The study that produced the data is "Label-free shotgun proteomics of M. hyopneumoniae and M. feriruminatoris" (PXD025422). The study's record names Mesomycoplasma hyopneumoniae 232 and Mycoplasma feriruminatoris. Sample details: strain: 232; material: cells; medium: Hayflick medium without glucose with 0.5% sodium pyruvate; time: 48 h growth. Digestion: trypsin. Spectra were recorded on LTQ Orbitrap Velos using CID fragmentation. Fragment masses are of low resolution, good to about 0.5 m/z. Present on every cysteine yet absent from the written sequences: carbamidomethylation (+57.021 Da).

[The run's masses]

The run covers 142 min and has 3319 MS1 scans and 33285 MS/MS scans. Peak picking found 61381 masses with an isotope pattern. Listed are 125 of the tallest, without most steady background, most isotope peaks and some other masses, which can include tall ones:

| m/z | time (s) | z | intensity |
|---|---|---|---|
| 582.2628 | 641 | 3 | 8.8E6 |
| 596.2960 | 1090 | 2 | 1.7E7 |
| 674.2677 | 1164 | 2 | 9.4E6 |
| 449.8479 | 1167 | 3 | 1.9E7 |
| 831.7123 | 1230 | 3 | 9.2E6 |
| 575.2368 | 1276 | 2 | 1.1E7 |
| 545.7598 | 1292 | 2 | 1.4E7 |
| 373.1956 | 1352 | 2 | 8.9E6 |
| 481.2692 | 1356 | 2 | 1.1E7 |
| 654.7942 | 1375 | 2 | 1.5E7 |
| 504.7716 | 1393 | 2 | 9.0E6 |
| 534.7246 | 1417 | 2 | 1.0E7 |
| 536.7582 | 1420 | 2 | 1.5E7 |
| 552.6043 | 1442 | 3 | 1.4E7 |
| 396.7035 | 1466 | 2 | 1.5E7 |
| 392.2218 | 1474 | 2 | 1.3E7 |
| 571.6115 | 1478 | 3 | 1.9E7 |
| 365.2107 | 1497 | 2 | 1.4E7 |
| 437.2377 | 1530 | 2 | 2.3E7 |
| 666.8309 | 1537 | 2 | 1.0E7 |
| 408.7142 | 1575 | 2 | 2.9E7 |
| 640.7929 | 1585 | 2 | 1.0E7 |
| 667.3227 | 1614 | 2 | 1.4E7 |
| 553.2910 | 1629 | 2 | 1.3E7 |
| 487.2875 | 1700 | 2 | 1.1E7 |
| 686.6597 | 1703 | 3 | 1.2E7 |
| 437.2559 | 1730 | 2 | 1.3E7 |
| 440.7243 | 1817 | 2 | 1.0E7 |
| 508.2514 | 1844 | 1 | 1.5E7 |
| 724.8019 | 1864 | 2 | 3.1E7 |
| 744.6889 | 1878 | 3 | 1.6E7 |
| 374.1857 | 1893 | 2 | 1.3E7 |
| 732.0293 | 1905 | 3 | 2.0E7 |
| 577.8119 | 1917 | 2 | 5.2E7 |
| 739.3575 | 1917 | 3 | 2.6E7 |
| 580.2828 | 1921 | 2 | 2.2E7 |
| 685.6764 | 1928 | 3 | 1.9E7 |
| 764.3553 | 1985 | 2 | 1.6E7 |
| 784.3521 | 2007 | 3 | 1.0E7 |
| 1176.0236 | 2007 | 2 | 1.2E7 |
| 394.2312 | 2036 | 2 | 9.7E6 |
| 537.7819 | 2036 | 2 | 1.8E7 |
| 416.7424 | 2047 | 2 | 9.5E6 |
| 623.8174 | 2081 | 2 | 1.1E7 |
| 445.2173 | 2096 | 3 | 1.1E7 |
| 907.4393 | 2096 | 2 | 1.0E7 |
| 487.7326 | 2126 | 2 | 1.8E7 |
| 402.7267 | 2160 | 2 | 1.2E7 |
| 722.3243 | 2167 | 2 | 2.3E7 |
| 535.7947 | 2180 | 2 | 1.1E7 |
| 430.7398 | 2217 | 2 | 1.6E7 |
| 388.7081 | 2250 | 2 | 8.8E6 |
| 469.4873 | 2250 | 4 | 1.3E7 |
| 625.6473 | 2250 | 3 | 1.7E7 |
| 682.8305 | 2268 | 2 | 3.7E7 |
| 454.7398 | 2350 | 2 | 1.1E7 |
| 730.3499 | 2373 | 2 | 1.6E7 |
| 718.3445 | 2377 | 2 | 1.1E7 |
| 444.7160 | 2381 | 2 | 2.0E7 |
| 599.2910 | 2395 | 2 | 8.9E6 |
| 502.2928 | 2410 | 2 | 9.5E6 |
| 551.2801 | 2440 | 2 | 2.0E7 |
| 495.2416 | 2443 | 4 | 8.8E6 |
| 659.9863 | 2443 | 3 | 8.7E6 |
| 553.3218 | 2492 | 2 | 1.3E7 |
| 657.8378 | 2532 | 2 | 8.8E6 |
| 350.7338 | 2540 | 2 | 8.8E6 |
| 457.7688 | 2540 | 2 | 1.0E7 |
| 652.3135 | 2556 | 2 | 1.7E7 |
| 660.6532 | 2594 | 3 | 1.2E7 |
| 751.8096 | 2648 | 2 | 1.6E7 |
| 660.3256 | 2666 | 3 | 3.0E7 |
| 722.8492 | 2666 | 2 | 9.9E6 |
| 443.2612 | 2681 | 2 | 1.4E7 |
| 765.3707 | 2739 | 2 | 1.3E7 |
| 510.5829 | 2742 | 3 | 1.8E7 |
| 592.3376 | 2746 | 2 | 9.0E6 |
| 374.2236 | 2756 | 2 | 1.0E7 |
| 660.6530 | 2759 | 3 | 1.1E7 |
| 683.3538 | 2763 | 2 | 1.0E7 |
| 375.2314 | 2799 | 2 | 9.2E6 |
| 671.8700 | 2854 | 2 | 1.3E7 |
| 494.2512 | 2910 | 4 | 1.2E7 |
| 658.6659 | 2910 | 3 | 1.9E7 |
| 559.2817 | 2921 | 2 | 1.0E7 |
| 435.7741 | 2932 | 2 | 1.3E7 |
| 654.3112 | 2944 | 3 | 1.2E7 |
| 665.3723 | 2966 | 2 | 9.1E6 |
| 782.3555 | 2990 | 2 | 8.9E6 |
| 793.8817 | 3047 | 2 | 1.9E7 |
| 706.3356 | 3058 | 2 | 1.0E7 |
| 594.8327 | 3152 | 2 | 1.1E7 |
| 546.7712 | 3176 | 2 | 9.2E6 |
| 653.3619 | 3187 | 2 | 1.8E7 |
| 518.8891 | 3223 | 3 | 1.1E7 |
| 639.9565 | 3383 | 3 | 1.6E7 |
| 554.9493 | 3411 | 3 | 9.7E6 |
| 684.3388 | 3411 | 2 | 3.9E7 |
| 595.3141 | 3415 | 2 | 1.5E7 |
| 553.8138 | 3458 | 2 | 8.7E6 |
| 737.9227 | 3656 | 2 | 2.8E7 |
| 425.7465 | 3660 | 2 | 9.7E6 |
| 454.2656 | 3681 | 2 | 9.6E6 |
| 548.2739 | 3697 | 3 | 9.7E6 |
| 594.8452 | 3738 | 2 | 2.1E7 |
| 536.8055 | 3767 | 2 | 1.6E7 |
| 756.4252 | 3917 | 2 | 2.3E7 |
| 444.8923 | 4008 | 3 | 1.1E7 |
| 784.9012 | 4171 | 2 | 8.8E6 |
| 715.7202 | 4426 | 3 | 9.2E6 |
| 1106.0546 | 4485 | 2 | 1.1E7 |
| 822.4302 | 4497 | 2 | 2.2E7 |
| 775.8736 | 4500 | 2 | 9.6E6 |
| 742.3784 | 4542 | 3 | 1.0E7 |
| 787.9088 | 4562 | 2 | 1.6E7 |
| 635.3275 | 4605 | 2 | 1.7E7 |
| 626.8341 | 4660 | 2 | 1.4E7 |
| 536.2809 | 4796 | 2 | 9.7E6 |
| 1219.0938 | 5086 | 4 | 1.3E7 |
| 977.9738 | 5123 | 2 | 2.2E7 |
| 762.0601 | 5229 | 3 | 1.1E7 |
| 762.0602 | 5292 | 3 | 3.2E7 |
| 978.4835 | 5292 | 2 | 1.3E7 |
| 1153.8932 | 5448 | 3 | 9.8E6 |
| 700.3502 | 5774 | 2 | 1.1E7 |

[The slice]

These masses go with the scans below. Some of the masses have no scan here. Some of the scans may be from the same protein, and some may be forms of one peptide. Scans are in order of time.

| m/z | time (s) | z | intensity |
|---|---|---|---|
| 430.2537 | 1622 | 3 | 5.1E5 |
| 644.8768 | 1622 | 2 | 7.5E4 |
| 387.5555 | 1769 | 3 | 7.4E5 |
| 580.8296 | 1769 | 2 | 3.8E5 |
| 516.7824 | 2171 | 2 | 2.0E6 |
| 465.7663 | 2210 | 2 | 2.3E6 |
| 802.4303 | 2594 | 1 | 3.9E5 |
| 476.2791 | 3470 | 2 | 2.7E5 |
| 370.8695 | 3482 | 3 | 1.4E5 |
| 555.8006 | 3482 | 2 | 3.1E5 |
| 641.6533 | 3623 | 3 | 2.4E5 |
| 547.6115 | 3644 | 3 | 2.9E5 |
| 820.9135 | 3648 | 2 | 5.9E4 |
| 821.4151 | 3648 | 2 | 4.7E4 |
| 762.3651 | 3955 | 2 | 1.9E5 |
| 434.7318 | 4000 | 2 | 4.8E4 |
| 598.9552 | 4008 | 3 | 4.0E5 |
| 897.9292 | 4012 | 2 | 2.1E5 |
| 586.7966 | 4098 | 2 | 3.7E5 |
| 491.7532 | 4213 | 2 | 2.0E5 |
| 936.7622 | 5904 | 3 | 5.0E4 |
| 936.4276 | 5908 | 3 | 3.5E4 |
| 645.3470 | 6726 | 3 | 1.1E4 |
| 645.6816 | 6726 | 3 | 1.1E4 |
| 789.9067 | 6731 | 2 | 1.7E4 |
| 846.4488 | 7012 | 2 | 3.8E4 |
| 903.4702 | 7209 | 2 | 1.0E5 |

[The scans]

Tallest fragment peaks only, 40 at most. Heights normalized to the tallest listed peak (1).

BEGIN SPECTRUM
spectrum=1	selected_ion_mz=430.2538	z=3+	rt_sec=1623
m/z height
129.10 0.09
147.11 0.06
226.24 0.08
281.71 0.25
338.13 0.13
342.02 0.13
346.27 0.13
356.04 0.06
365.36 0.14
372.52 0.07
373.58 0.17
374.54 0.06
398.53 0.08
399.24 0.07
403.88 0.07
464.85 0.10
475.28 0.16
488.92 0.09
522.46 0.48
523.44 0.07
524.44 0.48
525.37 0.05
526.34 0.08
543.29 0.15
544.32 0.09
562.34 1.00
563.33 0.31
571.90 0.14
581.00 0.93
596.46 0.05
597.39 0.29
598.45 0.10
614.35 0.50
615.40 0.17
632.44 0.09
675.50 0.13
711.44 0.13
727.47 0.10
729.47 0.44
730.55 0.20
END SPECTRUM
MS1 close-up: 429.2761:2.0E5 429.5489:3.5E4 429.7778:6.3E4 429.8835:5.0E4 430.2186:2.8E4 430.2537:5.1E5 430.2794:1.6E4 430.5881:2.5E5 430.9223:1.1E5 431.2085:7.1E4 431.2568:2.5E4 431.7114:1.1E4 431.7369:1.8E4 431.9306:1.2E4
Annotated peaks: 129.10 = y1-18; 147.11 = y1; 281.71 = y5^2+; 338.13 = y6^2+; 346.27 = y3; 475.28 = y4; 488.92 = y9^2+; 524.44 = y10^2+; 526.34 = b5-17; 543.29 = b5; 562.34 = y5; 563.33 = y5 isotope; 571.90 = b11^2+ or y11-18^2+; 581.00 = y11^2+; 614.35 = b6; 615.40 = b6 isotope; 675.50 = y6; 727.47 = b7; 729.47 = y7-17; 730.55 = y7-17 isotope
Proposed peptides:
1. KLATEAISEAKK - 99%
Protein: ABC transporter substrate-binding protein PnrA-like domain-containing protein (mhp623, Q5ZZT4, Mesomycoplasma hyopneumoniae)

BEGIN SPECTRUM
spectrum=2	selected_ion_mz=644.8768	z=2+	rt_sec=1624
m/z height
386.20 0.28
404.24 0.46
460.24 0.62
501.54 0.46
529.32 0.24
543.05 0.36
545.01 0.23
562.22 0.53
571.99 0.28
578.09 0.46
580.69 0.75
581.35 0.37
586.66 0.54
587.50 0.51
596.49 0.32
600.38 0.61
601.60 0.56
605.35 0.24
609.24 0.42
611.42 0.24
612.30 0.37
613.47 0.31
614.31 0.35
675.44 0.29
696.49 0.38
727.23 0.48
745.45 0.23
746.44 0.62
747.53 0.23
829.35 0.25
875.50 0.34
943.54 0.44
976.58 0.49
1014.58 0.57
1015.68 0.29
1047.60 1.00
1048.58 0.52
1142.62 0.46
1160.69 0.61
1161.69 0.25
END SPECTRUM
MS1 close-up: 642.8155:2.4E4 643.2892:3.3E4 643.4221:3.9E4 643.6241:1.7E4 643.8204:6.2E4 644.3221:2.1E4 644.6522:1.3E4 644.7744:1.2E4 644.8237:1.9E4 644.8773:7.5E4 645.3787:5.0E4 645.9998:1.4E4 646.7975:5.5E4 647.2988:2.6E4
The same neutral mass as scan 1, in a different charge state and at about the same time. Recurring here: scan 1's b6, y5 and y6.
Annotated peaks: 386.20 = a4; 562.22 = y5; 571.99 = b11^2+ or y11-18^2+; 614.31 = b6; 675.44 = y6; 746.44 = y7; 747.53 = y7 isotope; 875.50 = y8; 943.54 = b9; 976.58 = y9; 1014.58 = b10; 1015.68 = b10 isotope; 1047.60 = y10; 1048.58 = y10 isotope; 1142.62 = b11; 1160.69 = y11; 1161.69 = y11 isotope
Proposed peptides:
1. KLATEAISEAKK - 99%
Protein: ABC transporter substrate-binding protein PnrA-like domain-containing protein (mhp623, Q5ZZT4, Mesomycoplasma hyopneumoniae)

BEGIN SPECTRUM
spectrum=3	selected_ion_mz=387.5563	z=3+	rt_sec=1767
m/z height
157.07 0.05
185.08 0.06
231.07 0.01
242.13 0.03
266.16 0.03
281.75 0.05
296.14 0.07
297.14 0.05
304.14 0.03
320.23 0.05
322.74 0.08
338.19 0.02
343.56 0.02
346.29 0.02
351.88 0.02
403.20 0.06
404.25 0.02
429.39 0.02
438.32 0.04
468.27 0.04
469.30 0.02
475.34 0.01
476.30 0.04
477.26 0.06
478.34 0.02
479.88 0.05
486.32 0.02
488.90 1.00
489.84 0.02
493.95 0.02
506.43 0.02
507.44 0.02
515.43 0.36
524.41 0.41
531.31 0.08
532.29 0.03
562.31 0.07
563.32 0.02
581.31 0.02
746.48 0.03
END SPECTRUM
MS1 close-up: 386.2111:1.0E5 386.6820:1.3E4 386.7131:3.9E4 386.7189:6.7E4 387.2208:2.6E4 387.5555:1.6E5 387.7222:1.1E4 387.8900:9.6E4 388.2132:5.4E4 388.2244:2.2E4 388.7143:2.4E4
Relative to scan 2, the neutral mass is about 128.09 Da lighter. Shared peaks include that scan's y5 and y7. Moved by the same mass: that scan's b6 to 486.32 (b5 here).
Annotated peaks: 157.07 = a2; 185.08 = b2; 281.75 = y5^2+; 338.19 = y6^2+; 346.29 = y3; 438.32 = y8^2+; 468.27 = b5-18; 475.34 = y4; 486.32 = b5; 488.90 = y9^2+; 515.43 = y10-18^2+; 524.41 = y10^2+; 562.31 = y5; 563.32 = y5 isotope; 746.48 = y7
Proposed peptides:
1. LATEAISEAKK - 99%
Protein: ABC transporter substrate-binding protein PnrA-like domain-containing protein (mhp623, Q5ZZT4, Mesomycoplasma hyopneumoniae)

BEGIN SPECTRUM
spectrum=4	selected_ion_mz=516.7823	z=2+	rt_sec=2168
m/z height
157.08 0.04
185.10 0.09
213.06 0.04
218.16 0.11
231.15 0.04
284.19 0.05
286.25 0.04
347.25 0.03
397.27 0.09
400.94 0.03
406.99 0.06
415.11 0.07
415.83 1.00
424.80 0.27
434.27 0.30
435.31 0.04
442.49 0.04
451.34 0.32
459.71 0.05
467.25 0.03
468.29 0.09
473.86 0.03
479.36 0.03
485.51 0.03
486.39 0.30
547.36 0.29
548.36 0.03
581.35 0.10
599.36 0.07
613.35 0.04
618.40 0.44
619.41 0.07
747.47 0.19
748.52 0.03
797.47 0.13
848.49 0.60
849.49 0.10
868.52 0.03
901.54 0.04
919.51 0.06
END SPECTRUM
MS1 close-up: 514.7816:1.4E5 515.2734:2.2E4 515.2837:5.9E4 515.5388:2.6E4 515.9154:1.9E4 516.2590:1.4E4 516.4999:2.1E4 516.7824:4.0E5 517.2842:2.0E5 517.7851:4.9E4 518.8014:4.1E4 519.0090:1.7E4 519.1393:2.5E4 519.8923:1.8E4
Compared with scan 3, this peptide measures about 128.10 Da lighter. Shared peaks include that scan's b2 and b5. Moved by the same mass, divided by the ion's charge: that scan's y3 to 218.16 (y2 here), y4 to 347.25 (y3 here), y5 to 434.27 (y4 here), y7 to 618.40 (y6 here), y9^2+ to 424.80 (y8^2+ here).
Annotated peaks: 157.08 = a2; 185.10 = b2; 218.16 = y2; 286.25 = b3; 347.25 = y3; 397.27 = b4-18; 415.11 = b4; 415.83 = y8-18^2+; 424.80 = y8^2+; 434.27 = y4; 435.31 = y4 isotope; 451.34 = y9-18^2+; 468.29 = b5-18; 486.39 = b5; 547.36 = y5; 548.36 = y5 isotope; 581.35 = b6-18; 599.36 = b6; 618.40 = y6; 619.41 = y6 isotope; 747.47 = y7; 748.52 = y7 isotope; 797.47 = b8-18; 848.49 = y8; 849.49 = y8 isotope; 868.52 = b9-18; 901.54 = y9-18; 919.51 = y9
Proposed peptides:
1. LATEAISEAK - 99%
Protein: ABC transporter substrate-binding protein PnrA-like domain-containing protein (mhp623, Q5ZZT4, Mesomycoplasma hyopneumoniae)

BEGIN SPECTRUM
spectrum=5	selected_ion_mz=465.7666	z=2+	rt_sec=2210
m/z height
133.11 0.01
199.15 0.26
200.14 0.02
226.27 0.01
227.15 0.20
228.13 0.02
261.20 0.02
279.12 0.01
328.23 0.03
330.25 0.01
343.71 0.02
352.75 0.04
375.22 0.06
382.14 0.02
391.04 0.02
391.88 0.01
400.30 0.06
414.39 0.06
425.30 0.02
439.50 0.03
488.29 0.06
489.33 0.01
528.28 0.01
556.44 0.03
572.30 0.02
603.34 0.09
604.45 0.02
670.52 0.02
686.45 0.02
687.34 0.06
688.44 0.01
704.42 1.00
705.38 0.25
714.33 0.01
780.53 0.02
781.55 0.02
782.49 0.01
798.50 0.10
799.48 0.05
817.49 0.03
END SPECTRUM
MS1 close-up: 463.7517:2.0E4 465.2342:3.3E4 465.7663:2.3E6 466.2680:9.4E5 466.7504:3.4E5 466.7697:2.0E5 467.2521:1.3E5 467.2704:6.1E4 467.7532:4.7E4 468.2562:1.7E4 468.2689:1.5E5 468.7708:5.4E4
Annotated peaks: 133.11 = y1; 199.15 = a2; 227.15 = b2; 261.20 = y2; 328.23 = b3; 352.75 = y6^2+; 375.22 = y3; 425.30 = b4-18; 488.29 = y4; 489.33 = y4 isotope; 556.44 = b5; 603.34 = y5; 604.45 = y5 isotope; 670.52 = b6; 687.34 = y6-17; 688.44 = y6-17 isotope; 704.42 = y6; 705.38 = y6 isotope; 780.53 = b7-18; 798.50 = b7; 817.49 = y7
Proposed peptides:
1. LITDINKN - 99%
Protein: ABC transporter substrate-binding protein PnrA-like domain-containing protein (mhp623, Q5ZZT4, Mesomycoplasma hyopneumoniae)

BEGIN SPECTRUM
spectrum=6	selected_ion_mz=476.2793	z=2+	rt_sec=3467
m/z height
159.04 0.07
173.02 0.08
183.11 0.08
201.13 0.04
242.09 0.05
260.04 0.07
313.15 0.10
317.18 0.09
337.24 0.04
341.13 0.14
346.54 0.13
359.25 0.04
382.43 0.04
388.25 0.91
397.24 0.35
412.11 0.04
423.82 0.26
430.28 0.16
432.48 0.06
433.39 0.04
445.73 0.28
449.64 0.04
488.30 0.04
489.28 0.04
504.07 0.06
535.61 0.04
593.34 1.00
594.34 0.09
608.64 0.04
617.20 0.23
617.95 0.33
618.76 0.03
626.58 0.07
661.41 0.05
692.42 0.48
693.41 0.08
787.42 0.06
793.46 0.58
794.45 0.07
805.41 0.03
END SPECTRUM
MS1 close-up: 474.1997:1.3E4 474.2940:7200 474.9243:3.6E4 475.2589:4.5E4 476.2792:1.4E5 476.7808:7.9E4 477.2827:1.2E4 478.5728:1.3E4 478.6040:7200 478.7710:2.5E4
Annotated peaks: 159.04 = b2; 242.09 = b3-18; 317.18 = y3; 341.13 = b4-18; 359.25 = b4; 388.25 = y7-18^2+; 397.24 = y7^2+; 423.82 = y8-18^2+; 430.28 = y4; 593.34 = y5; 594.34 = y5 isotope; 617.20 = b6-18; 692.42 = y6; 693.41 = y6 isotope; 787.42 = b8-18; 793.46 = y7; 794.45 = y7 isotope; 805.41 = b8
Proposed peptides:
1. SATVYLGIK - 99%
Protein: ABC transporter substrate-binding protein PnrA-like domain-containing protein (mhp623, Q5ZZT4, Mesomycoplasma hyopneumoniae)

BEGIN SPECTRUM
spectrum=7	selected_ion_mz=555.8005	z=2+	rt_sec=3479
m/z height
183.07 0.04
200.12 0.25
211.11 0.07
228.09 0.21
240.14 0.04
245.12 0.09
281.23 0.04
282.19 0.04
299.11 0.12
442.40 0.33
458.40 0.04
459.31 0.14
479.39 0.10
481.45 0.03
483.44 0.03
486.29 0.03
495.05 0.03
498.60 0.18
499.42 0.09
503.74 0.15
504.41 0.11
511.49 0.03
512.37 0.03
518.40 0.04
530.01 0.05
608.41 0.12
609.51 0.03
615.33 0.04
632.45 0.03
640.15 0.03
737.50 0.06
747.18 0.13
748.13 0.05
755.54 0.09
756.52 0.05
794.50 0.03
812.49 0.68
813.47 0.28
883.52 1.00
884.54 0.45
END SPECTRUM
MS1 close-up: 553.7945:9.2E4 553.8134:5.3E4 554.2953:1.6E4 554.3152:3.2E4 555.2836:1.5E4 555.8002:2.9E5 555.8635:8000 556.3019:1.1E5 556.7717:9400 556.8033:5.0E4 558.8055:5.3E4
Annotated peaks: 200.12 = a2; 211.11 = b2-17; 228.09 = b2; 281.23 = b3-18; 282.19 = b3-17; 299.11 = b3; 442.40 = y8^2+; 479.39 = y4; 486.29 = b5-17; 608.41 = y5; 609.51 = y5 isotope; 615.33 = b6-17; 632.45 = b6; 737.50 = y6-18; 755.54 = y6; 756.52 = y6 isotope; 794.50 = y7-18; 812.49 = y7; 813.47 = y7 isotope; 883.52 = y8; 884.54 = y8 isotope
Proposed peptides:
1. NLAGFEFGKK - 99%
Protein: ABC transporter substrate-binding protein PnrA-like domain-containing protein (mhp623, Q5ZZT4, Mesomycoplasma hyopneumoniae)

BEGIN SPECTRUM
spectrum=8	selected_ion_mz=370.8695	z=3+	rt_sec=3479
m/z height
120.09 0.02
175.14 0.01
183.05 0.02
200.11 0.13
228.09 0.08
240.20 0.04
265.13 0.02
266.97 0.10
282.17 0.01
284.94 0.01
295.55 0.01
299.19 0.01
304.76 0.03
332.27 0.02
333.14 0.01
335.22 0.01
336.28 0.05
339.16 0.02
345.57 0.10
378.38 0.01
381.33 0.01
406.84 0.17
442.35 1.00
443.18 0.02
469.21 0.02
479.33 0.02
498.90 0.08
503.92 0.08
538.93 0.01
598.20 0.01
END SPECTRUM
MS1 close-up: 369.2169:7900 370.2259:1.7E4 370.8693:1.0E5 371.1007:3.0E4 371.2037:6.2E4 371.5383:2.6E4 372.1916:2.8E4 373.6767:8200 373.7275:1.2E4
Annotated peaks: 200.11 = a2; 228.09 = b2; 240.20 = y4^2+; 304.76 = y5^2+; 332.27 = y3; 339.16 = b4-17; 406.84 = y7^2+; 442.35 = y8^2+; 498.90 = y9^2+
Proposed peptides:
1. NLAGFEFGKK - 99%
Protein: ABC transporter substrate-binding protein PnrA-like domain-containing protein (mhp623, Q5ZZT4, Mesomycoplasma hyopneumoniae)

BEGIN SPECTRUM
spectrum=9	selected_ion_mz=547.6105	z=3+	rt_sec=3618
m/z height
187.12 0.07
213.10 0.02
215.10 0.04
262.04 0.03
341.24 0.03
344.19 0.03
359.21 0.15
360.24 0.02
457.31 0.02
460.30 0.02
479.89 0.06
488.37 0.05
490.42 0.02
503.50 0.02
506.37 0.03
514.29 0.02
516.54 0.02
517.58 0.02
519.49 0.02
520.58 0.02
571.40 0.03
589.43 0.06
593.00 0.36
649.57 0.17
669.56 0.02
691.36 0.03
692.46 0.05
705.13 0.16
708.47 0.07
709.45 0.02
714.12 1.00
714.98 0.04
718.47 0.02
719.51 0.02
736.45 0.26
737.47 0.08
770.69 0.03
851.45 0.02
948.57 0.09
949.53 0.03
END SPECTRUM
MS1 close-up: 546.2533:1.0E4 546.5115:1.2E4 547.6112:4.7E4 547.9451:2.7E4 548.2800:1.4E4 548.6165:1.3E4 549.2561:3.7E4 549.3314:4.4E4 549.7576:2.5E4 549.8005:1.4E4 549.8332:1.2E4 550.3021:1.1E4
Annotated peaks: 187.12 = a2; 215.10 = b2; 262.04 = y2; 341.24 = y3-18; 344.19 = b3; 359.21 = y3; 360.24 = y3 isotope; 457.31 = b4; 479.89 = y8^2+; 593.00 = y10^2+; 649.57 = y11^2+; 705.13 = y12-18^2+ or y12-17^2+; 714.12 = y12^2+; 770.69 = y13^2+
Proposed peptides:
1. TLEIPEMPDKQPDK - 95%
Protein: ABC transporter substrate-binding protein PnrA-like domain-containing protein (mhp623, Q5ZZT4, Mesomycoplasma hyopneumoniae)

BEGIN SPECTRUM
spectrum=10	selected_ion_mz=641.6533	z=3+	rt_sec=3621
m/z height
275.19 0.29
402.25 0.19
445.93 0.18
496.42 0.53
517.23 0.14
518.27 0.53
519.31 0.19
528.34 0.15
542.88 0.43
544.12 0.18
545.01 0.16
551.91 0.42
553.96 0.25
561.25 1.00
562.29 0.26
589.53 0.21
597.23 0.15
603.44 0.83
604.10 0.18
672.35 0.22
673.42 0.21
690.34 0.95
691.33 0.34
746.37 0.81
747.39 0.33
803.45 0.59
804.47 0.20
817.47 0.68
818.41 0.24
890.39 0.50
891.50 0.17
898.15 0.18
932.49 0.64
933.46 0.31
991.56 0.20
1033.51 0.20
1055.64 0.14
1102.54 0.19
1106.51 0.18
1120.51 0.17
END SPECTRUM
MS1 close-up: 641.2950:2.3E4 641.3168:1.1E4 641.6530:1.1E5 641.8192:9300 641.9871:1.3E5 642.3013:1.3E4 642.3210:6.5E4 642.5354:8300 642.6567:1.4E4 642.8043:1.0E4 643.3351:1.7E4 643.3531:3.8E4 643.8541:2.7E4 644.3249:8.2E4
Annotated peaks: 275.19 = y2; 402.25 = y7^2+ or b3-17; 445.93 = y8^2+; 496.42 = y9^2+; 517.23 = b9^2+; 518.27 = b4; 519.31 = b4 isotope; 553.96 = y10^2+; 561.25 = y5; 562.29 = y5 isotope; 589.53 = y11^2+; 603.44 = y16^3+; 672.35 = y6-18; 690.34 = y6; 691.33 = y6 isotope; 746.37 = b6; 747.39 = b6 isotope; 803.45 = y7; 804.47 = y7 isotope; 817.47 = b7; 818.41 = b7 isotope; 890.39 = y8; 891.50 = y8 isotope; 932.49 = b8; 933.46 = b8 isotope; 991.56 = y9; 1033.51 = b9; 1102.54 = b10-18; 1106.51 = y10; 1120.51 = b10
Proposed peptides:
1. DRFVDIADTSLEGNDKK - 99%
Protein: ABC transporter substrate-binding protein PnrA-like domain-containing protein (mhp623, Q5ZZT4, Mesomycoplasma hyopneumoniae)

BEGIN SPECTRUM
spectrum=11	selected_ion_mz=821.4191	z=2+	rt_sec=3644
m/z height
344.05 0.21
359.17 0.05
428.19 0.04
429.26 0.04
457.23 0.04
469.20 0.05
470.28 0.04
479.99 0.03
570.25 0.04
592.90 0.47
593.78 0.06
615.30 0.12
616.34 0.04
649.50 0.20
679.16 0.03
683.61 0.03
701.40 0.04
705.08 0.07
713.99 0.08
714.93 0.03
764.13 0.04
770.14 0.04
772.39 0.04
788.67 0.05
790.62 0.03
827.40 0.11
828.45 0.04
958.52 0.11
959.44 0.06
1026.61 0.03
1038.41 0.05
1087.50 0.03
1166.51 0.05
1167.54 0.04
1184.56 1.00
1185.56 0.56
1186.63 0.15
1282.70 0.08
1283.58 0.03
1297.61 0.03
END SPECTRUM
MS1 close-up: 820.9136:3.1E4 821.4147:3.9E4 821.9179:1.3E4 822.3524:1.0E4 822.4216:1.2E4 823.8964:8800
Annotated peaks: 344.05 = b3; 359.17 = y3; 429.26 = a4; 457.23 = b4; 469.20 = y4-18; 592.90 = y10^2+; 615.30 = y5; 616.34 = y5 isotope; 649.50 = y11^2+; 713.99 = y12^2+; 827.40 = y7; 828.45 = y7 isotope; 958.52 = y8; 959.44 = y8 isotope; 1026.61 = b9; 1087.50 = y9; 1166.51 = y10-18; 1184.56 = y10; 1185.56 = y10 isotope; 1282.70 = b11; 1283.58 = b11 isotope; 1297.61 = y11
Proposed peptides:
1. TLEIPEMPDKQPDK at M+1 - 99%
Protein: ABC transporter substrate-binding protein PnrA-like domain-containing protein (mhp623, Q5ZZT4, Mesomycoplasma hyopneumoniae)

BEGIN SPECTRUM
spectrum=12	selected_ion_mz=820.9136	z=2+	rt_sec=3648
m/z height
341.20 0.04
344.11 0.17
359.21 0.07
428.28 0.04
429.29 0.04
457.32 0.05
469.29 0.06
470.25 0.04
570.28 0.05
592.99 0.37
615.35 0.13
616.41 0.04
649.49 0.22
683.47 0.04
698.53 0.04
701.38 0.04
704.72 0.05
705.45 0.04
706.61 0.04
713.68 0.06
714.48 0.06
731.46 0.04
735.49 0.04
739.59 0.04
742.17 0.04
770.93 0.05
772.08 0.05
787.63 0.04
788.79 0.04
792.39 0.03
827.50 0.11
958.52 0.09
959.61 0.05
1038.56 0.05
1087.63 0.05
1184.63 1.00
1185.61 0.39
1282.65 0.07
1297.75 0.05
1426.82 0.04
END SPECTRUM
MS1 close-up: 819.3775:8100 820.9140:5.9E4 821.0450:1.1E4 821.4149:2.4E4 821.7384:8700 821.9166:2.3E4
The same neutral mass as scan 9, at another charge and at about the same time. Recurring here: scan 9's b3, b4, y3, y10^2+ and y11^2+.
Annotated peaks: 341.20 = y3-18; 344.11 = b3; 359.21 = y3; 457.32 = b4; 469.29 = y4-18; 592.99 = y10^2+; 615.35 = y5; 616.41 = y5 isotope; 649.49 = y11^2+; 683.47 = b6; 827.50 = y7; 958.52 = y8; 959.61 = y8 isotope; 1087.63 = y9; 1184.63 = y10; 1185.61 = y10 isotope; 1282.65 = b11; 1297.75 = y11; 1426.82 = y12
Proposed peptides:
1. TLEIPEMPDKQPDK - 99%
Protein: ABC transporter substrate-binding protein PnrA-like domain-containing protein (mhp623, Q5ZZT4, Mesomycoplasma hyopneumoniae)

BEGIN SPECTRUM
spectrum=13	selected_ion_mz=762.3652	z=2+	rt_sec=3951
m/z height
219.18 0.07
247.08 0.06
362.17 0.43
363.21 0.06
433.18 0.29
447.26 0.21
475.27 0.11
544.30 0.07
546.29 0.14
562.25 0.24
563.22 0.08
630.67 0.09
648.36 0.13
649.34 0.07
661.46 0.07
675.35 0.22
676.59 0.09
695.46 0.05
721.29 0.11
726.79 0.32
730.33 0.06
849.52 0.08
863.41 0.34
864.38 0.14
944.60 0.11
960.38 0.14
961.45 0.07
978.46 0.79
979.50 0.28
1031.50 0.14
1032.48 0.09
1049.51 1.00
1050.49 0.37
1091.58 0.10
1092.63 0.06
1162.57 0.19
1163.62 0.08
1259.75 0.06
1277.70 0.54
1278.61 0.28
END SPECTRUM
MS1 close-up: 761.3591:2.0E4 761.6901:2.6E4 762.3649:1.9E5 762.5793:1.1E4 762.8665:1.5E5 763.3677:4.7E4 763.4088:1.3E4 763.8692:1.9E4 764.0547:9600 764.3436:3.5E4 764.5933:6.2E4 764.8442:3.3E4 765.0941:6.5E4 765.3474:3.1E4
Annotated peaks: 219.18 = a2; 247.08 = b2; 362.17 = b3; 363.21 = b3 isotope; 433.18 = y4; 447.26 = a4; 475.27 = b4; 544.30 = y5-18; 546.29 = b5; 562.25 = y5; 563.22 = y5 isotope; 661.46 = b6; 675.35 = y6; 849.52 = b8; 863.41 = y8; 864.38 = y8 isotope; 944.60 = b9-18; 960.38 = y9-18; 978.46 = y9; 979.50 = y9 isotope; 1031.50 = y10-18; 1049.51 = y10; 1050.49 = y10 isotope; 1091.58 = b10; 1092.63 = b10 isotope; 1162.57 = y11; 1163.62 = y11 isotope; 1259.75 = y12-18; 1277.70 = y12; 1278.61 = y12 isotope
Proposed peptides:
1. FVDIADTSLEGNDK - 99%
Protein: ABC transporter substrate-binding protein PnrA-like domain-containing protein (mhp623, Q5ZZT4, Mesomycoplasma hyopneumoniae)

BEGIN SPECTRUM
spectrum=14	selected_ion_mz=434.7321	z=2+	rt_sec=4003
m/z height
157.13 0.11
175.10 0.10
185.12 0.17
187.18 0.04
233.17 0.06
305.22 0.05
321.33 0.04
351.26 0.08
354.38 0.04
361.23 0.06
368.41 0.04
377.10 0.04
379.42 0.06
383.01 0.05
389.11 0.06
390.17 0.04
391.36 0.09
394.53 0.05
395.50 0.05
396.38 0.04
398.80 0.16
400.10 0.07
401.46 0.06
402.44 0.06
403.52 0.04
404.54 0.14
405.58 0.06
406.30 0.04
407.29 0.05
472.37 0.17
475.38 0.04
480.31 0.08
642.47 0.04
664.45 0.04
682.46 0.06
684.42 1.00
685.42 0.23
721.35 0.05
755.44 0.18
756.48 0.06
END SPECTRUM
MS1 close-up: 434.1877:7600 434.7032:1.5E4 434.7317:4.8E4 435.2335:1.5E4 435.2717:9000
Annotated peaks: 157.13 = a2; 185.12 = b2; 187.18 = y2-17; 351.26 = y3; 361.23 = a4; 480.31 = y4; 684.42 = y6; 685.42 = y6 isotope; 755.44 = y7; 756.48 = y7 isotope
Proposed peptides:
1. LAGFEFGK - 95%
Protein: ABC transporter substrate-binding protein PnrA-like domain-containing protein (mhp623, Q5ZZT4, Mesomycoplasma hyopneumoniae)

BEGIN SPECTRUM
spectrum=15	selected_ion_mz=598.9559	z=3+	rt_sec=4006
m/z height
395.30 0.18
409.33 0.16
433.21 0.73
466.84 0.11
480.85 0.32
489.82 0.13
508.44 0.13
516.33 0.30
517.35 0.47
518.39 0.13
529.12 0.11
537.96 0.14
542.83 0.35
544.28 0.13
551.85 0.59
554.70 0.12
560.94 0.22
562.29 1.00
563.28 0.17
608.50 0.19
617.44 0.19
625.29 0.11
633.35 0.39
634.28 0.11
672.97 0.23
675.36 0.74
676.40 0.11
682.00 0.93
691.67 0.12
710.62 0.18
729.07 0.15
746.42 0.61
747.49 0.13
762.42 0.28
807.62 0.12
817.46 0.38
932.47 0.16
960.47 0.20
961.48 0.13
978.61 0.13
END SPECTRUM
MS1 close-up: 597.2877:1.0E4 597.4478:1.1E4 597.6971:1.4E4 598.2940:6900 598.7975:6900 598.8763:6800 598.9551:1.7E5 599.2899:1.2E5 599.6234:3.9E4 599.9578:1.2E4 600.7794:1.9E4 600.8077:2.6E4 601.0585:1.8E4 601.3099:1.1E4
Relative to scan 10, the neutral mass is about 128.09 Da lighter. The peaks in common include scan 10's b6, b7, b8 and b9^2+. Moved by the same mass: that scan's y5 to 433.21 (y4 here), y6 to 562.29 (y5 here), y7 to 675.36 (y6 here), y8 to 762.42 (y7 here), y10 to 978.61 (y9 here).
Annotated peaks: 409.33 = b7^2+; 433.21 = y4; 466.84 = b8^2+; 489.82 = y9^2+; 508.44 = b9-18^2+; 517.35 = b9^2+; 544.28 = y5-18; 551.85 = b10-18^2+; 560.94 = b10^2+ or y15^3+; 562.29 = y5; 563.28 = y5 isotope; 608.50 = b11-18^2+; 617.44 = b11^2+; 633.35 = b5; 634.28 = b5 isotope; 672.97 = b12-18^2+; 675.36 = y6; 676.40 = y6 isotope; 682.00 = b12^2+; 710.62 = b13^2+; 746.42 = b6; 747.49 = b6 isotope; 762.42 = y7; 817.46 = b7; 932.47 = b8; 960.47 = y9-18; 961.48 = y9-18 isotope; 978.61 = y9
Proposed peptides:
1. DRFVDIADTSLEGNDK - 99%
Protein: ABC transporter substrate-binding protein PnrA-like domain-containing protein (mhp623, Q5ZZT4, Mesomycoplasma hyopneumoniae)

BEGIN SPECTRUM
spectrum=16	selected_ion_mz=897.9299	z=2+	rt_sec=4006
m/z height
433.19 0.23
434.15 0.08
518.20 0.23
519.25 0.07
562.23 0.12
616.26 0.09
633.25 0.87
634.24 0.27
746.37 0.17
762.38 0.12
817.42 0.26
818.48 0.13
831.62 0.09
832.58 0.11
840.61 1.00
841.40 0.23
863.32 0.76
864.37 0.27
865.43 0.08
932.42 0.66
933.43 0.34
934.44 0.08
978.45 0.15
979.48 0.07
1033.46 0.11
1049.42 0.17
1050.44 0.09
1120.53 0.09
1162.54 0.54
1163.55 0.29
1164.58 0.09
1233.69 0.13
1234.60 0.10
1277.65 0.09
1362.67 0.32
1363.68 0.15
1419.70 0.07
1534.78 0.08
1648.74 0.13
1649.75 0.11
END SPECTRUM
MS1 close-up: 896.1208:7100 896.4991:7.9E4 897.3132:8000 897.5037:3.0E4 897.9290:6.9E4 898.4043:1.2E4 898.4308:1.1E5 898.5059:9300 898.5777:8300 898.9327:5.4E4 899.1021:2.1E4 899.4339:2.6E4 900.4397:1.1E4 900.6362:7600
The same neutral mass as scan 15, in a different charge state and at about the same time. Recurring here: that scan's b5, b6, b7, b8, y4, y5, y7 and y9.
Annotated peaks: 433.19 = y4; 434.15 = y4 isotope; 518.20 = b4; 519.25 = b4 isotope; 562.23 = y5; 616.26 = b5-17; 633.25 = b5; 634.24 = b5 isotope; 746.37 = b6; 762.38 = y7; 817.42 = b7; 818.48 = b7 isotope; 831.62 = y15-18^2+; 840.61 = y15^2+; 863.32 = y8; 864.37 = y8 isotope; 932.42 = b8; 933.43 = b8 isotope; 978.45 = y9; 979.48 = y9 isotope; 1033.46 = b9; 1049.42 = y10; 1050.44 = y10 isotope; 1120.53 = b10; 1162.54 = y11; 1163.55 = y11 isotope; 1233.69 = b11; 1234.60 = b11 isotope; 1277.65 = y12; 1362.67 = b12; 1363.68 = b12 isotope; 1419.70 = b13; 1648.74 = b15; 1649.75 = b15 isotope
Proposed peptides:
1. DRFVDIADTSLEGNDK - 99%
Protein: ABC transporter substrate-binding protein PnrA-like domain-containing protein (mhp623, Q5ZZT4, Mesomycoplasma hyopneumoniae)

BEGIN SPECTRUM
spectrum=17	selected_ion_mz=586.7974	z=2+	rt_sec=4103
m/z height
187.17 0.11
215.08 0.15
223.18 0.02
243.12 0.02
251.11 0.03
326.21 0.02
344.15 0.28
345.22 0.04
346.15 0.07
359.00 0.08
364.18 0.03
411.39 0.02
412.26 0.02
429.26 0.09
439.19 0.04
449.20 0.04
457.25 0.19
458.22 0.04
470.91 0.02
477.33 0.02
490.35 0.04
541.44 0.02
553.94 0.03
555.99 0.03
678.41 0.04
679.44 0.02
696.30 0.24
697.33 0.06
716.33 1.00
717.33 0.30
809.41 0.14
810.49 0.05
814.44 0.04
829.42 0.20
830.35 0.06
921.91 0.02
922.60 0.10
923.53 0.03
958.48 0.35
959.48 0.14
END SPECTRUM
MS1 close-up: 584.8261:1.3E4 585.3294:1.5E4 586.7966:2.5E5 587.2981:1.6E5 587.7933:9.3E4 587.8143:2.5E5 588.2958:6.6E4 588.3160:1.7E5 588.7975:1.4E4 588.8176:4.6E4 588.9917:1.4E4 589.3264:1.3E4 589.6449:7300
Compared with scan 9, this peptide measures about 468.23 Da lighter. The peaks in common include that scan's b2, b3 and b4.
Annotated peaks: 187.17 = a2; 215.08 = b2; 326.21 = b3-18; 344.15 = b3; 359.00 = y6^2+ or y3; 429.26 = a4; 439.19 = b4-18; 457.25 = b4; 458.22 = b4 isotope; 490.35 = y4; 716.33 = y6; 717.33 = y6 isotope; 814.44 = b7; 829.42 = y7; 830.35 = y7 isotope; 958.48 = y8; 959.48 = y8 isotope
Proposed peptides:
1. TLEIPEMPDK - 99%
Protein: ABC transporter substrate-binding protein PnrA-like domain-containing protein (mhp623, Q5ZZT4, Mesomycoplasma hyopneumoniae)

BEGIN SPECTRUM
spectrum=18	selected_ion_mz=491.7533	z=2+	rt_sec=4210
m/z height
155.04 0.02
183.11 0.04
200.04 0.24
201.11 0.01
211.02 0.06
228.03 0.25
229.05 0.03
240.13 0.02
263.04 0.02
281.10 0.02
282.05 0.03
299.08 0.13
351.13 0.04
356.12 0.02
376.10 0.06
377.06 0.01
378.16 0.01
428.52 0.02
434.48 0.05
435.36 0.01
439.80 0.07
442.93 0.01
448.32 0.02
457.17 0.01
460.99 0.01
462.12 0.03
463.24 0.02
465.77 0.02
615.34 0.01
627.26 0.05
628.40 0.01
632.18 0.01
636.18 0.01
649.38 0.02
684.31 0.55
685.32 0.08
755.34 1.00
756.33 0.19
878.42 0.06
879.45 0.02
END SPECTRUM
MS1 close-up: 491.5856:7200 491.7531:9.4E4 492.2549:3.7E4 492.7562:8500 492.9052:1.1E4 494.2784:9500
Compared with scan 14, this peptide measures about 114.04 Da heavier. Shared peaks include scan 14's y3, y6 and y7. Moved by the same mass: scan 14's b2 to 299.08 (b3 here).
Annotated peaks: 200.04 = a2; 211.02 = b2-17; 228.03 = b2; 282.05 = b3-17; 299.08 = b3; 351.13 = y3; 356.12 = b4; 462.12 = y4-18; 627.26 = y5; 628.40 = y5 isotope; 684.31 = y6; 685.32 = y6 isotope; 755.34 = y7; 756.33 = y7 isotope
Proposed peptides:
1. NLAGFEFGK - 99%
Protein: ABC transporter substrate-binding protein PnrA-like domain-containing protein (mhp623, Q5ZZT4, Mesomycoplasma hyopneumoniae)

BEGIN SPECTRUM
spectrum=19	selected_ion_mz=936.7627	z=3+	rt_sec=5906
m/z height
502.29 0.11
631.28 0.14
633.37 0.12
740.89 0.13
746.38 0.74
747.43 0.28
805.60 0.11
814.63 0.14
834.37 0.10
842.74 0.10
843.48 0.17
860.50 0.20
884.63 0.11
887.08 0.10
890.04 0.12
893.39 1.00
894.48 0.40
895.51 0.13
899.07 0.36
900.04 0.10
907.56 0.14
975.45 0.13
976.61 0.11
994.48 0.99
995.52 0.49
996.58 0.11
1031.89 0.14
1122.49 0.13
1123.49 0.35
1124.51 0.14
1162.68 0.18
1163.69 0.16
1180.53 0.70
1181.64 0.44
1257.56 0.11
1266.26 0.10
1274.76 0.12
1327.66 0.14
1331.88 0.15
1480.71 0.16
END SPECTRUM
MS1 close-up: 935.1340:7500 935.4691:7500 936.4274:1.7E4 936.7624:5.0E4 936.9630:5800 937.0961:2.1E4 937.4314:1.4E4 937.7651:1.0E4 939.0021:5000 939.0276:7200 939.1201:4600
Annotated peaks: 502.29 = y4; 631.28 = y5; 633.37 = b5; 740.89 = b12^2+; 746.38 = y6 or b6; 814.63 = b13^2+; 842.74 = b14^2+; 860.50 = b7; 893.39 = y7; 894.48 = y7 isotope; 899.07 = y22^3+ or b15-17^2+; 907.56 = b15^2+; 975.45 = b8; 994.48 = y8; 995.52 = y8 isotope; 1031.89 = y17^2+ or b17^2+; 1122.49 = b9; 1123.49 = y9; 1124.51 = y9 isotope; 1180.53 = y10; 1181.64 = y10 isotope; 1274.76 = b21^2+ or y21-18^2+; 1327.66 = y11; 1480.71 = b12
Proposed peptides:
1. LKEDFLNDFNEDFGETFDENQIK at M+1 - 99%
Protein: Antitoxin SocA-like Panacea domain-containing protein (mhp007, Q602E3, Mesomycoplasma hyopneumoniae)

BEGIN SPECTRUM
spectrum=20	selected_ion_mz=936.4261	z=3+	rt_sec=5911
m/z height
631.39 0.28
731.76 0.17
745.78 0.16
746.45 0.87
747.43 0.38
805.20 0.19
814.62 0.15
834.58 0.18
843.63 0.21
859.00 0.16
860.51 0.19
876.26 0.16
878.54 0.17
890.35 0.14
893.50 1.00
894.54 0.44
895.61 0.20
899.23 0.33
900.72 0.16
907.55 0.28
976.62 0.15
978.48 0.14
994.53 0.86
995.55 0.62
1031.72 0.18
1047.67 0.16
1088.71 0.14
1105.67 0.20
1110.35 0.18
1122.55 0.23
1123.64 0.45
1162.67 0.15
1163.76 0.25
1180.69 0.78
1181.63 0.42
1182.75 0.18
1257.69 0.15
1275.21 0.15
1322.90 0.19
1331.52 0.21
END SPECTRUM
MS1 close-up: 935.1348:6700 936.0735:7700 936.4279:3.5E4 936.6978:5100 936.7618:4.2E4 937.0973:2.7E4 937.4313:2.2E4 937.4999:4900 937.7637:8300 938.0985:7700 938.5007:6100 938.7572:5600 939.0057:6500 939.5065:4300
Annotated peaks: 631.39 = y5; 746.45 = y6 or b6; 814.62 = b13^2+; 843.63 = y14^2+; 860.51 = b7; 893.50 = y7; 894.54 = y7 isotope; 899.23 = y22^3+ or b15-17^2+; 907.55 = b15^2+; 994.53 = y8; 995.55 = y8 isotope; 1031.72 = y17^2+ or b17^2+; 1122.55 = b9; 1123.64 = y9; 1180.69 = y10; 1181.63 = y10 isotope
Proposed peptides:
1. LKEDFLNDFNEDFGETFDENQIK - 90%
Protein: Antitoxin SocA-like Panacea domain-containing protein (mhp007, Q602E3, Mesomycoplasma hyopneumoniae)

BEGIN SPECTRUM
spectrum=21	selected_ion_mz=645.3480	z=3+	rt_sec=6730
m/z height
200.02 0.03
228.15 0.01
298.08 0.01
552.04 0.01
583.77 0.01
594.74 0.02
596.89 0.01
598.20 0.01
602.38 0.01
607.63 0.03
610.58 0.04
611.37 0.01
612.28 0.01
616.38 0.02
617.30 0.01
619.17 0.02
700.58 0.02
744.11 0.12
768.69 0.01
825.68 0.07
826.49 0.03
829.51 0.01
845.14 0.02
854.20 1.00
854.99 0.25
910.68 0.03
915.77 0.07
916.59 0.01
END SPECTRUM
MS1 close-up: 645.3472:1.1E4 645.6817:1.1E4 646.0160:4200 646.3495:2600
Annotated peaks: 200.02 = a2; 607.63 = y16^3+; 700.58 = y12^2+; 744.11 = y13^2+; 825.68 = y14^2+; 854.20 = y15^2+; 910.68 = y16^2+
Proposed peptides:
1. NLGYSVFSVLSDLYTKK - 90%
Protein: ABC transporter substrate-binding protein PnrA-like domain-containing protein (mhp623, Q5ZZT4, Mesomycoplasma hyopneumoniae)

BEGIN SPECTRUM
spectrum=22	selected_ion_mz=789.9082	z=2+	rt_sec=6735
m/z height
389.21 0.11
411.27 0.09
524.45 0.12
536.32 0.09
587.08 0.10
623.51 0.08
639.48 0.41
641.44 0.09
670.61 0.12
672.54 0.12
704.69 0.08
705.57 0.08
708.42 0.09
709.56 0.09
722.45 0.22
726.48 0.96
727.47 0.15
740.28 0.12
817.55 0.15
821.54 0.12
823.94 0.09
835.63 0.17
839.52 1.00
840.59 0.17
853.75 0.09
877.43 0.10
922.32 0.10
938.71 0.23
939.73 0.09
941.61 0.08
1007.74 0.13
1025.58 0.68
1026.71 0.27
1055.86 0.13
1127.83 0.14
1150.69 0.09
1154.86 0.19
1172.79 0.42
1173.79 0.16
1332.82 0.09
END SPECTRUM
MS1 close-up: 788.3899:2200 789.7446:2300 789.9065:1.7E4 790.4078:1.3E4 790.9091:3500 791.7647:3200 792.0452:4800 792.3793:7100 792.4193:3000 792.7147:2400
Annotated peaks: 389.21 = b4-18; 411.27 = y3; 524.45 = y4; 536.32 = b5-18; 587.08 = y10^2+; 623.51 = b6-18; 639.48 = y5; 641.44 = b6; 708.42 = y6-18; 722.45 = b7-18; 726.48 = y6; 727.47 = y6 isotope; 821.54 = y7-18; 835.63 = b8-18; 839.52 = y7; 840.59 = y7 isotope; 853.75 = b8; 938.71 = y8; 939.73 = y8 isotope; 1007.74 = y9-18; 1025.58 = y9; 1026.71 = y9 isotope; 1055.86 = b10; 1150.69 = b11-18; 1172.79 = y10; 1173.79 = y10 isotope
Proposed peptides:
1. GYSVFSVLSDLYTK - 99%
Protein: ABC transporter substrate-binding protein PnrA-like domain-containing protein (mhp623, Q5ZZT4, Mesomycoplasma hyopneumoniae)

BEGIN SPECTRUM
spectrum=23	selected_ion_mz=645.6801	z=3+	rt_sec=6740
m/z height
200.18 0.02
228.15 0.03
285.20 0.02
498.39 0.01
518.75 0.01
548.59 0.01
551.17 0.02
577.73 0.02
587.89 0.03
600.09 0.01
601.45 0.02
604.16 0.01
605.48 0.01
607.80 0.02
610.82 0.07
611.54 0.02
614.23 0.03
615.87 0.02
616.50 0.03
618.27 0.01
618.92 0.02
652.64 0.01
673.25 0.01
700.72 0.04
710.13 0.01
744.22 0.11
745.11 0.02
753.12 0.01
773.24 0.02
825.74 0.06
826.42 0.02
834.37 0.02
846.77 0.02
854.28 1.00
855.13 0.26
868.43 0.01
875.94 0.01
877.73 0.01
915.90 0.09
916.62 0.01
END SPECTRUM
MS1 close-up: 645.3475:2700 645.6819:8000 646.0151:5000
Annotated peaks: 200.18 = a2; 228.15 = b2; 577.73 = y10^2+; 616.50 = b6-18; 700.72 = y12^2+; 744.22 = y13^2+; 825.74 = y14^2+; 854.28 = y7 or y15^2+
Proposed peptides:
1. NLGYSVFSVLSDLYTKK at M+1 - 99%
Protein: ABC transporter substrate-binding protein PnrA-like domain-containing protein (mhp623, Q5ZZT4, Mesomycoplasma hyopneumoniae)

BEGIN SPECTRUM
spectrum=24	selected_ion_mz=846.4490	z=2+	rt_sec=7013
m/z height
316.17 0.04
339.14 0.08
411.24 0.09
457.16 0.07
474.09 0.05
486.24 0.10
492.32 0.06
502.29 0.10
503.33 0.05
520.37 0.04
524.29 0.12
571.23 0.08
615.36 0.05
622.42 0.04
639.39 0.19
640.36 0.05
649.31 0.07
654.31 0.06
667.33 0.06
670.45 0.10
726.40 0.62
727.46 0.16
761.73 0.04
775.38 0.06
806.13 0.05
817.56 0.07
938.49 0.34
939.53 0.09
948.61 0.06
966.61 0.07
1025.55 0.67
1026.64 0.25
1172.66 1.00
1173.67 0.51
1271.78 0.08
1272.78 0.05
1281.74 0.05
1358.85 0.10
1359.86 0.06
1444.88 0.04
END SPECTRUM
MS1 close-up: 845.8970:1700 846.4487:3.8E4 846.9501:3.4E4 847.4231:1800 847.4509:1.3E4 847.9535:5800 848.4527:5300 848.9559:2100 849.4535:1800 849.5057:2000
Against scan 22, the neutral mass is about 113.08 Da heavier. Shared peaks include that scan's y3, y4, y5, y6, y8, y9 and y10. Shifted by that mass: that scan's b8 to 966.61 (b9 here).
Annotated peaks: 316.17 = b3-18; 411.24 = y3; 492.32 = a5; 502.29 = b5-18; 520.37 = b5; 524.29 = y4; 622.42 = y5-17; 639.39 = y5; 640.36 = y5 isotope; 649.31 = b6-18; 667.33 = b6; 726.40 = y6; 727.46 = y6 isotope; 761.73 = y13^2+; 938.49 = y8; 939.53 = y8 isotope; 948.61 = b9-18; 966.61 = b9; 1025.55 = y9; 1026.64 = y9 isotope; 1172.66 = y10; 1173.67 = y10 isotope; 1271.78 = y11; 1272.78 = y11 isotope; 1281.74 = b12; 1358.85 = y12; 1359.86 = y12 isotope; 1444.88 = b13
Proposed peptides:
1. LGYSVFSVLSDLYTK - 99%
Protein: ABC transporter substrate-binding protein PnrA-like domain-containing protein (mhp623, Q5ZZT4, Mesomycoplasma hyopneumoniae)

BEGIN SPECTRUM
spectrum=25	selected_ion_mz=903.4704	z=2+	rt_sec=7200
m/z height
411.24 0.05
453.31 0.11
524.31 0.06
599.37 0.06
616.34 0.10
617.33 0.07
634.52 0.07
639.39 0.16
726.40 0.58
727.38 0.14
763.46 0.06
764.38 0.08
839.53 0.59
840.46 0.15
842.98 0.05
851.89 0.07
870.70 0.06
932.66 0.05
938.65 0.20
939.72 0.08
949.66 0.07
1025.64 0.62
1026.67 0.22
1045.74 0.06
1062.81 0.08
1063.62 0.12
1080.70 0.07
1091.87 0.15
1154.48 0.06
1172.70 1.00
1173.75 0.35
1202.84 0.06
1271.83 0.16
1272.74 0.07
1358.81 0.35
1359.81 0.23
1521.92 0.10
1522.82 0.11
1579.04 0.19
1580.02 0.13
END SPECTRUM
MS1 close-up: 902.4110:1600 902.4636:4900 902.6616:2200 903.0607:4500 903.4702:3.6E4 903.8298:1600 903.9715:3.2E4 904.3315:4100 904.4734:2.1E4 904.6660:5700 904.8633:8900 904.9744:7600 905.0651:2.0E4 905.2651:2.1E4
Compared with scan 24, the neutral mass is about 114.04 Da heavier. Recurring here: scan 24's y4, y5, y6, y8, y9, y10, y11 and y12. Moved by the same mass: that scan's b5 to 634.52 (b6 here), b9 to 1080.70 (b10 here).
Annotated peaks: 411.24 = y3; 524.31 = y4; 616.34 = b6-18; 634.52 = b6; 639.39 = y5; 726.40 = y6; 727.38 = y6 isotope; 763.46 = b7-18; 764.38 = b7-17; 839.53 = y7; 840.46 = y7 isotope; 938.65 = y8; 939.72 = y8 isotope; 949.66 = b9-18; 1025.64 = y9; 1026.67 = y9 isotope; 1063.62 = b10-17; 1080.70 = b10; 1172.70 = y10; 1173.75 = y10 isotope; 1271.83 = y11; 1272.74 = y11 isotope; 1358.81 = y12; 1359.81 = y12 isotope; 1521.92 = y13; 1522.82 = y13 isotope; 1579.04 = y14; 1580.02 = y14 isotope
Proposed peptides:
1. NLGYSVFSVLSDLYTK - 99%
Protein: ABC transporter substrate-binding protein PnrA-like domain-containing protein (mhp623, Q5ZZT4, Mesomycoplasma hyopneumoniae)

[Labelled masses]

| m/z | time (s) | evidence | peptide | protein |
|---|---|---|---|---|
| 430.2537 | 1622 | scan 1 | KLATEAISEAKK | mhp623 |
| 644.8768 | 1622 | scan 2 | KLATEAISEAKK | mhp623 |
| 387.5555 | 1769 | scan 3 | LATEAISEAKK | mhp623 |
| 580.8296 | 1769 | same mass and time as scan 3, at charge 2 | LATEAISEAKK | mhp623 |
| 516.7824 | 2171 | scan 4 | LATEAISEAK | mhp623 |
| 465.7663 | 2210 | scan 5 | LITDINKN | mhp623 |
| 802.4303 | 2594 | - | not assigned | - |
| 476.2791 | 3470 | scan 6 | SATVYLGIK | mhp623 |
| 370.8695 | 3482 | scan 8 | NLAGFEFGKK | mhp623 |
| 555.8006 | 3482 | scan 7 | NLAGFEFGKK | mhp623 |
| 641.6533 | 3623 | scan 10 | DRFVDIADTSLEGNDKK | mhp623 |
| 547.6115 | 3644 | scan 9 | TLEIPEMPDKQPDK | mhp623 |
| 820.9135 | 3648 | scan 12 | TLEIPEMPDKQPDK | mhp623 |
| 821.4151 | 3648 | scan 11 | TLEIPEMPDKQPDK at M+1 | mhp623 |
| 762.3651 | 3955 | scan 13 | FVDIADTSLEGNDK | mhp623 |
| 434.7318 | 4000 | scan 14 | LAGFEFGK | mhp623 |
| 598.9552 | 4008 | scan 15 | DRFVDIADTSLEGNDK | mhp623 |
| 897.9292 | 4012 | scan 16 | DRFVDIADTSLEGNDK | mhp623 |
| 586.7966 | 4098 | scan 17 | TLEIPEMPDK | mhp623 |
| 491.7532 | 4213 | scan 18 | NLAGFEFGK | mhp623 |
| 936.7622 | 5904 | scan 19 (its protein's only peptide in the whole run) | LKEDFLNDFNEDFGETFDENQIK at M+1 | mhp007 (rests on one peptide) |
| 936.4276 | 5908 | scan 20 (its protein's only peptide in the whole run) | LKEDFLNDFNEDFGETFDENQIK | mhp007 (rests on one peptide) |
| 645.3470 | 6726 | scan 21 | NLGYSVFSVLSDLYTKK | mhp623 |
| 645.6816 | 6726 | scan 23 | NLGYSVFSVLSDLYTKK at M+1 | mhp623 |
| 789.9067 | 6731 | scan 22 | GYSVFSVLSDLYTK | mhp623 |
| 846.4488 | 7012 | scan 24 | LGYSVFSVLSDLYTK | mhp623 |
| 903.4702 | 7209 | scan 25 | NLGYSVFSVLSDLYTK | mhp623 |

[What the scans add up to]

- Scans 1, 2, 3, 4, 5, 6, 7, 8, 9, 10, 11, 12, 13, 14, 15, 16, 17, 18, 21, 22, 23, 24 and 25: 17 peptides of ABC transporter substrate-binding protein PnrA-like domain-containing protein (mhp623, Q5ZZT4, Mesomycoplasma hyopneumoniae). These scans cover residues 339-355, 360-406, 423-436 and 444-451 of its 451 residues.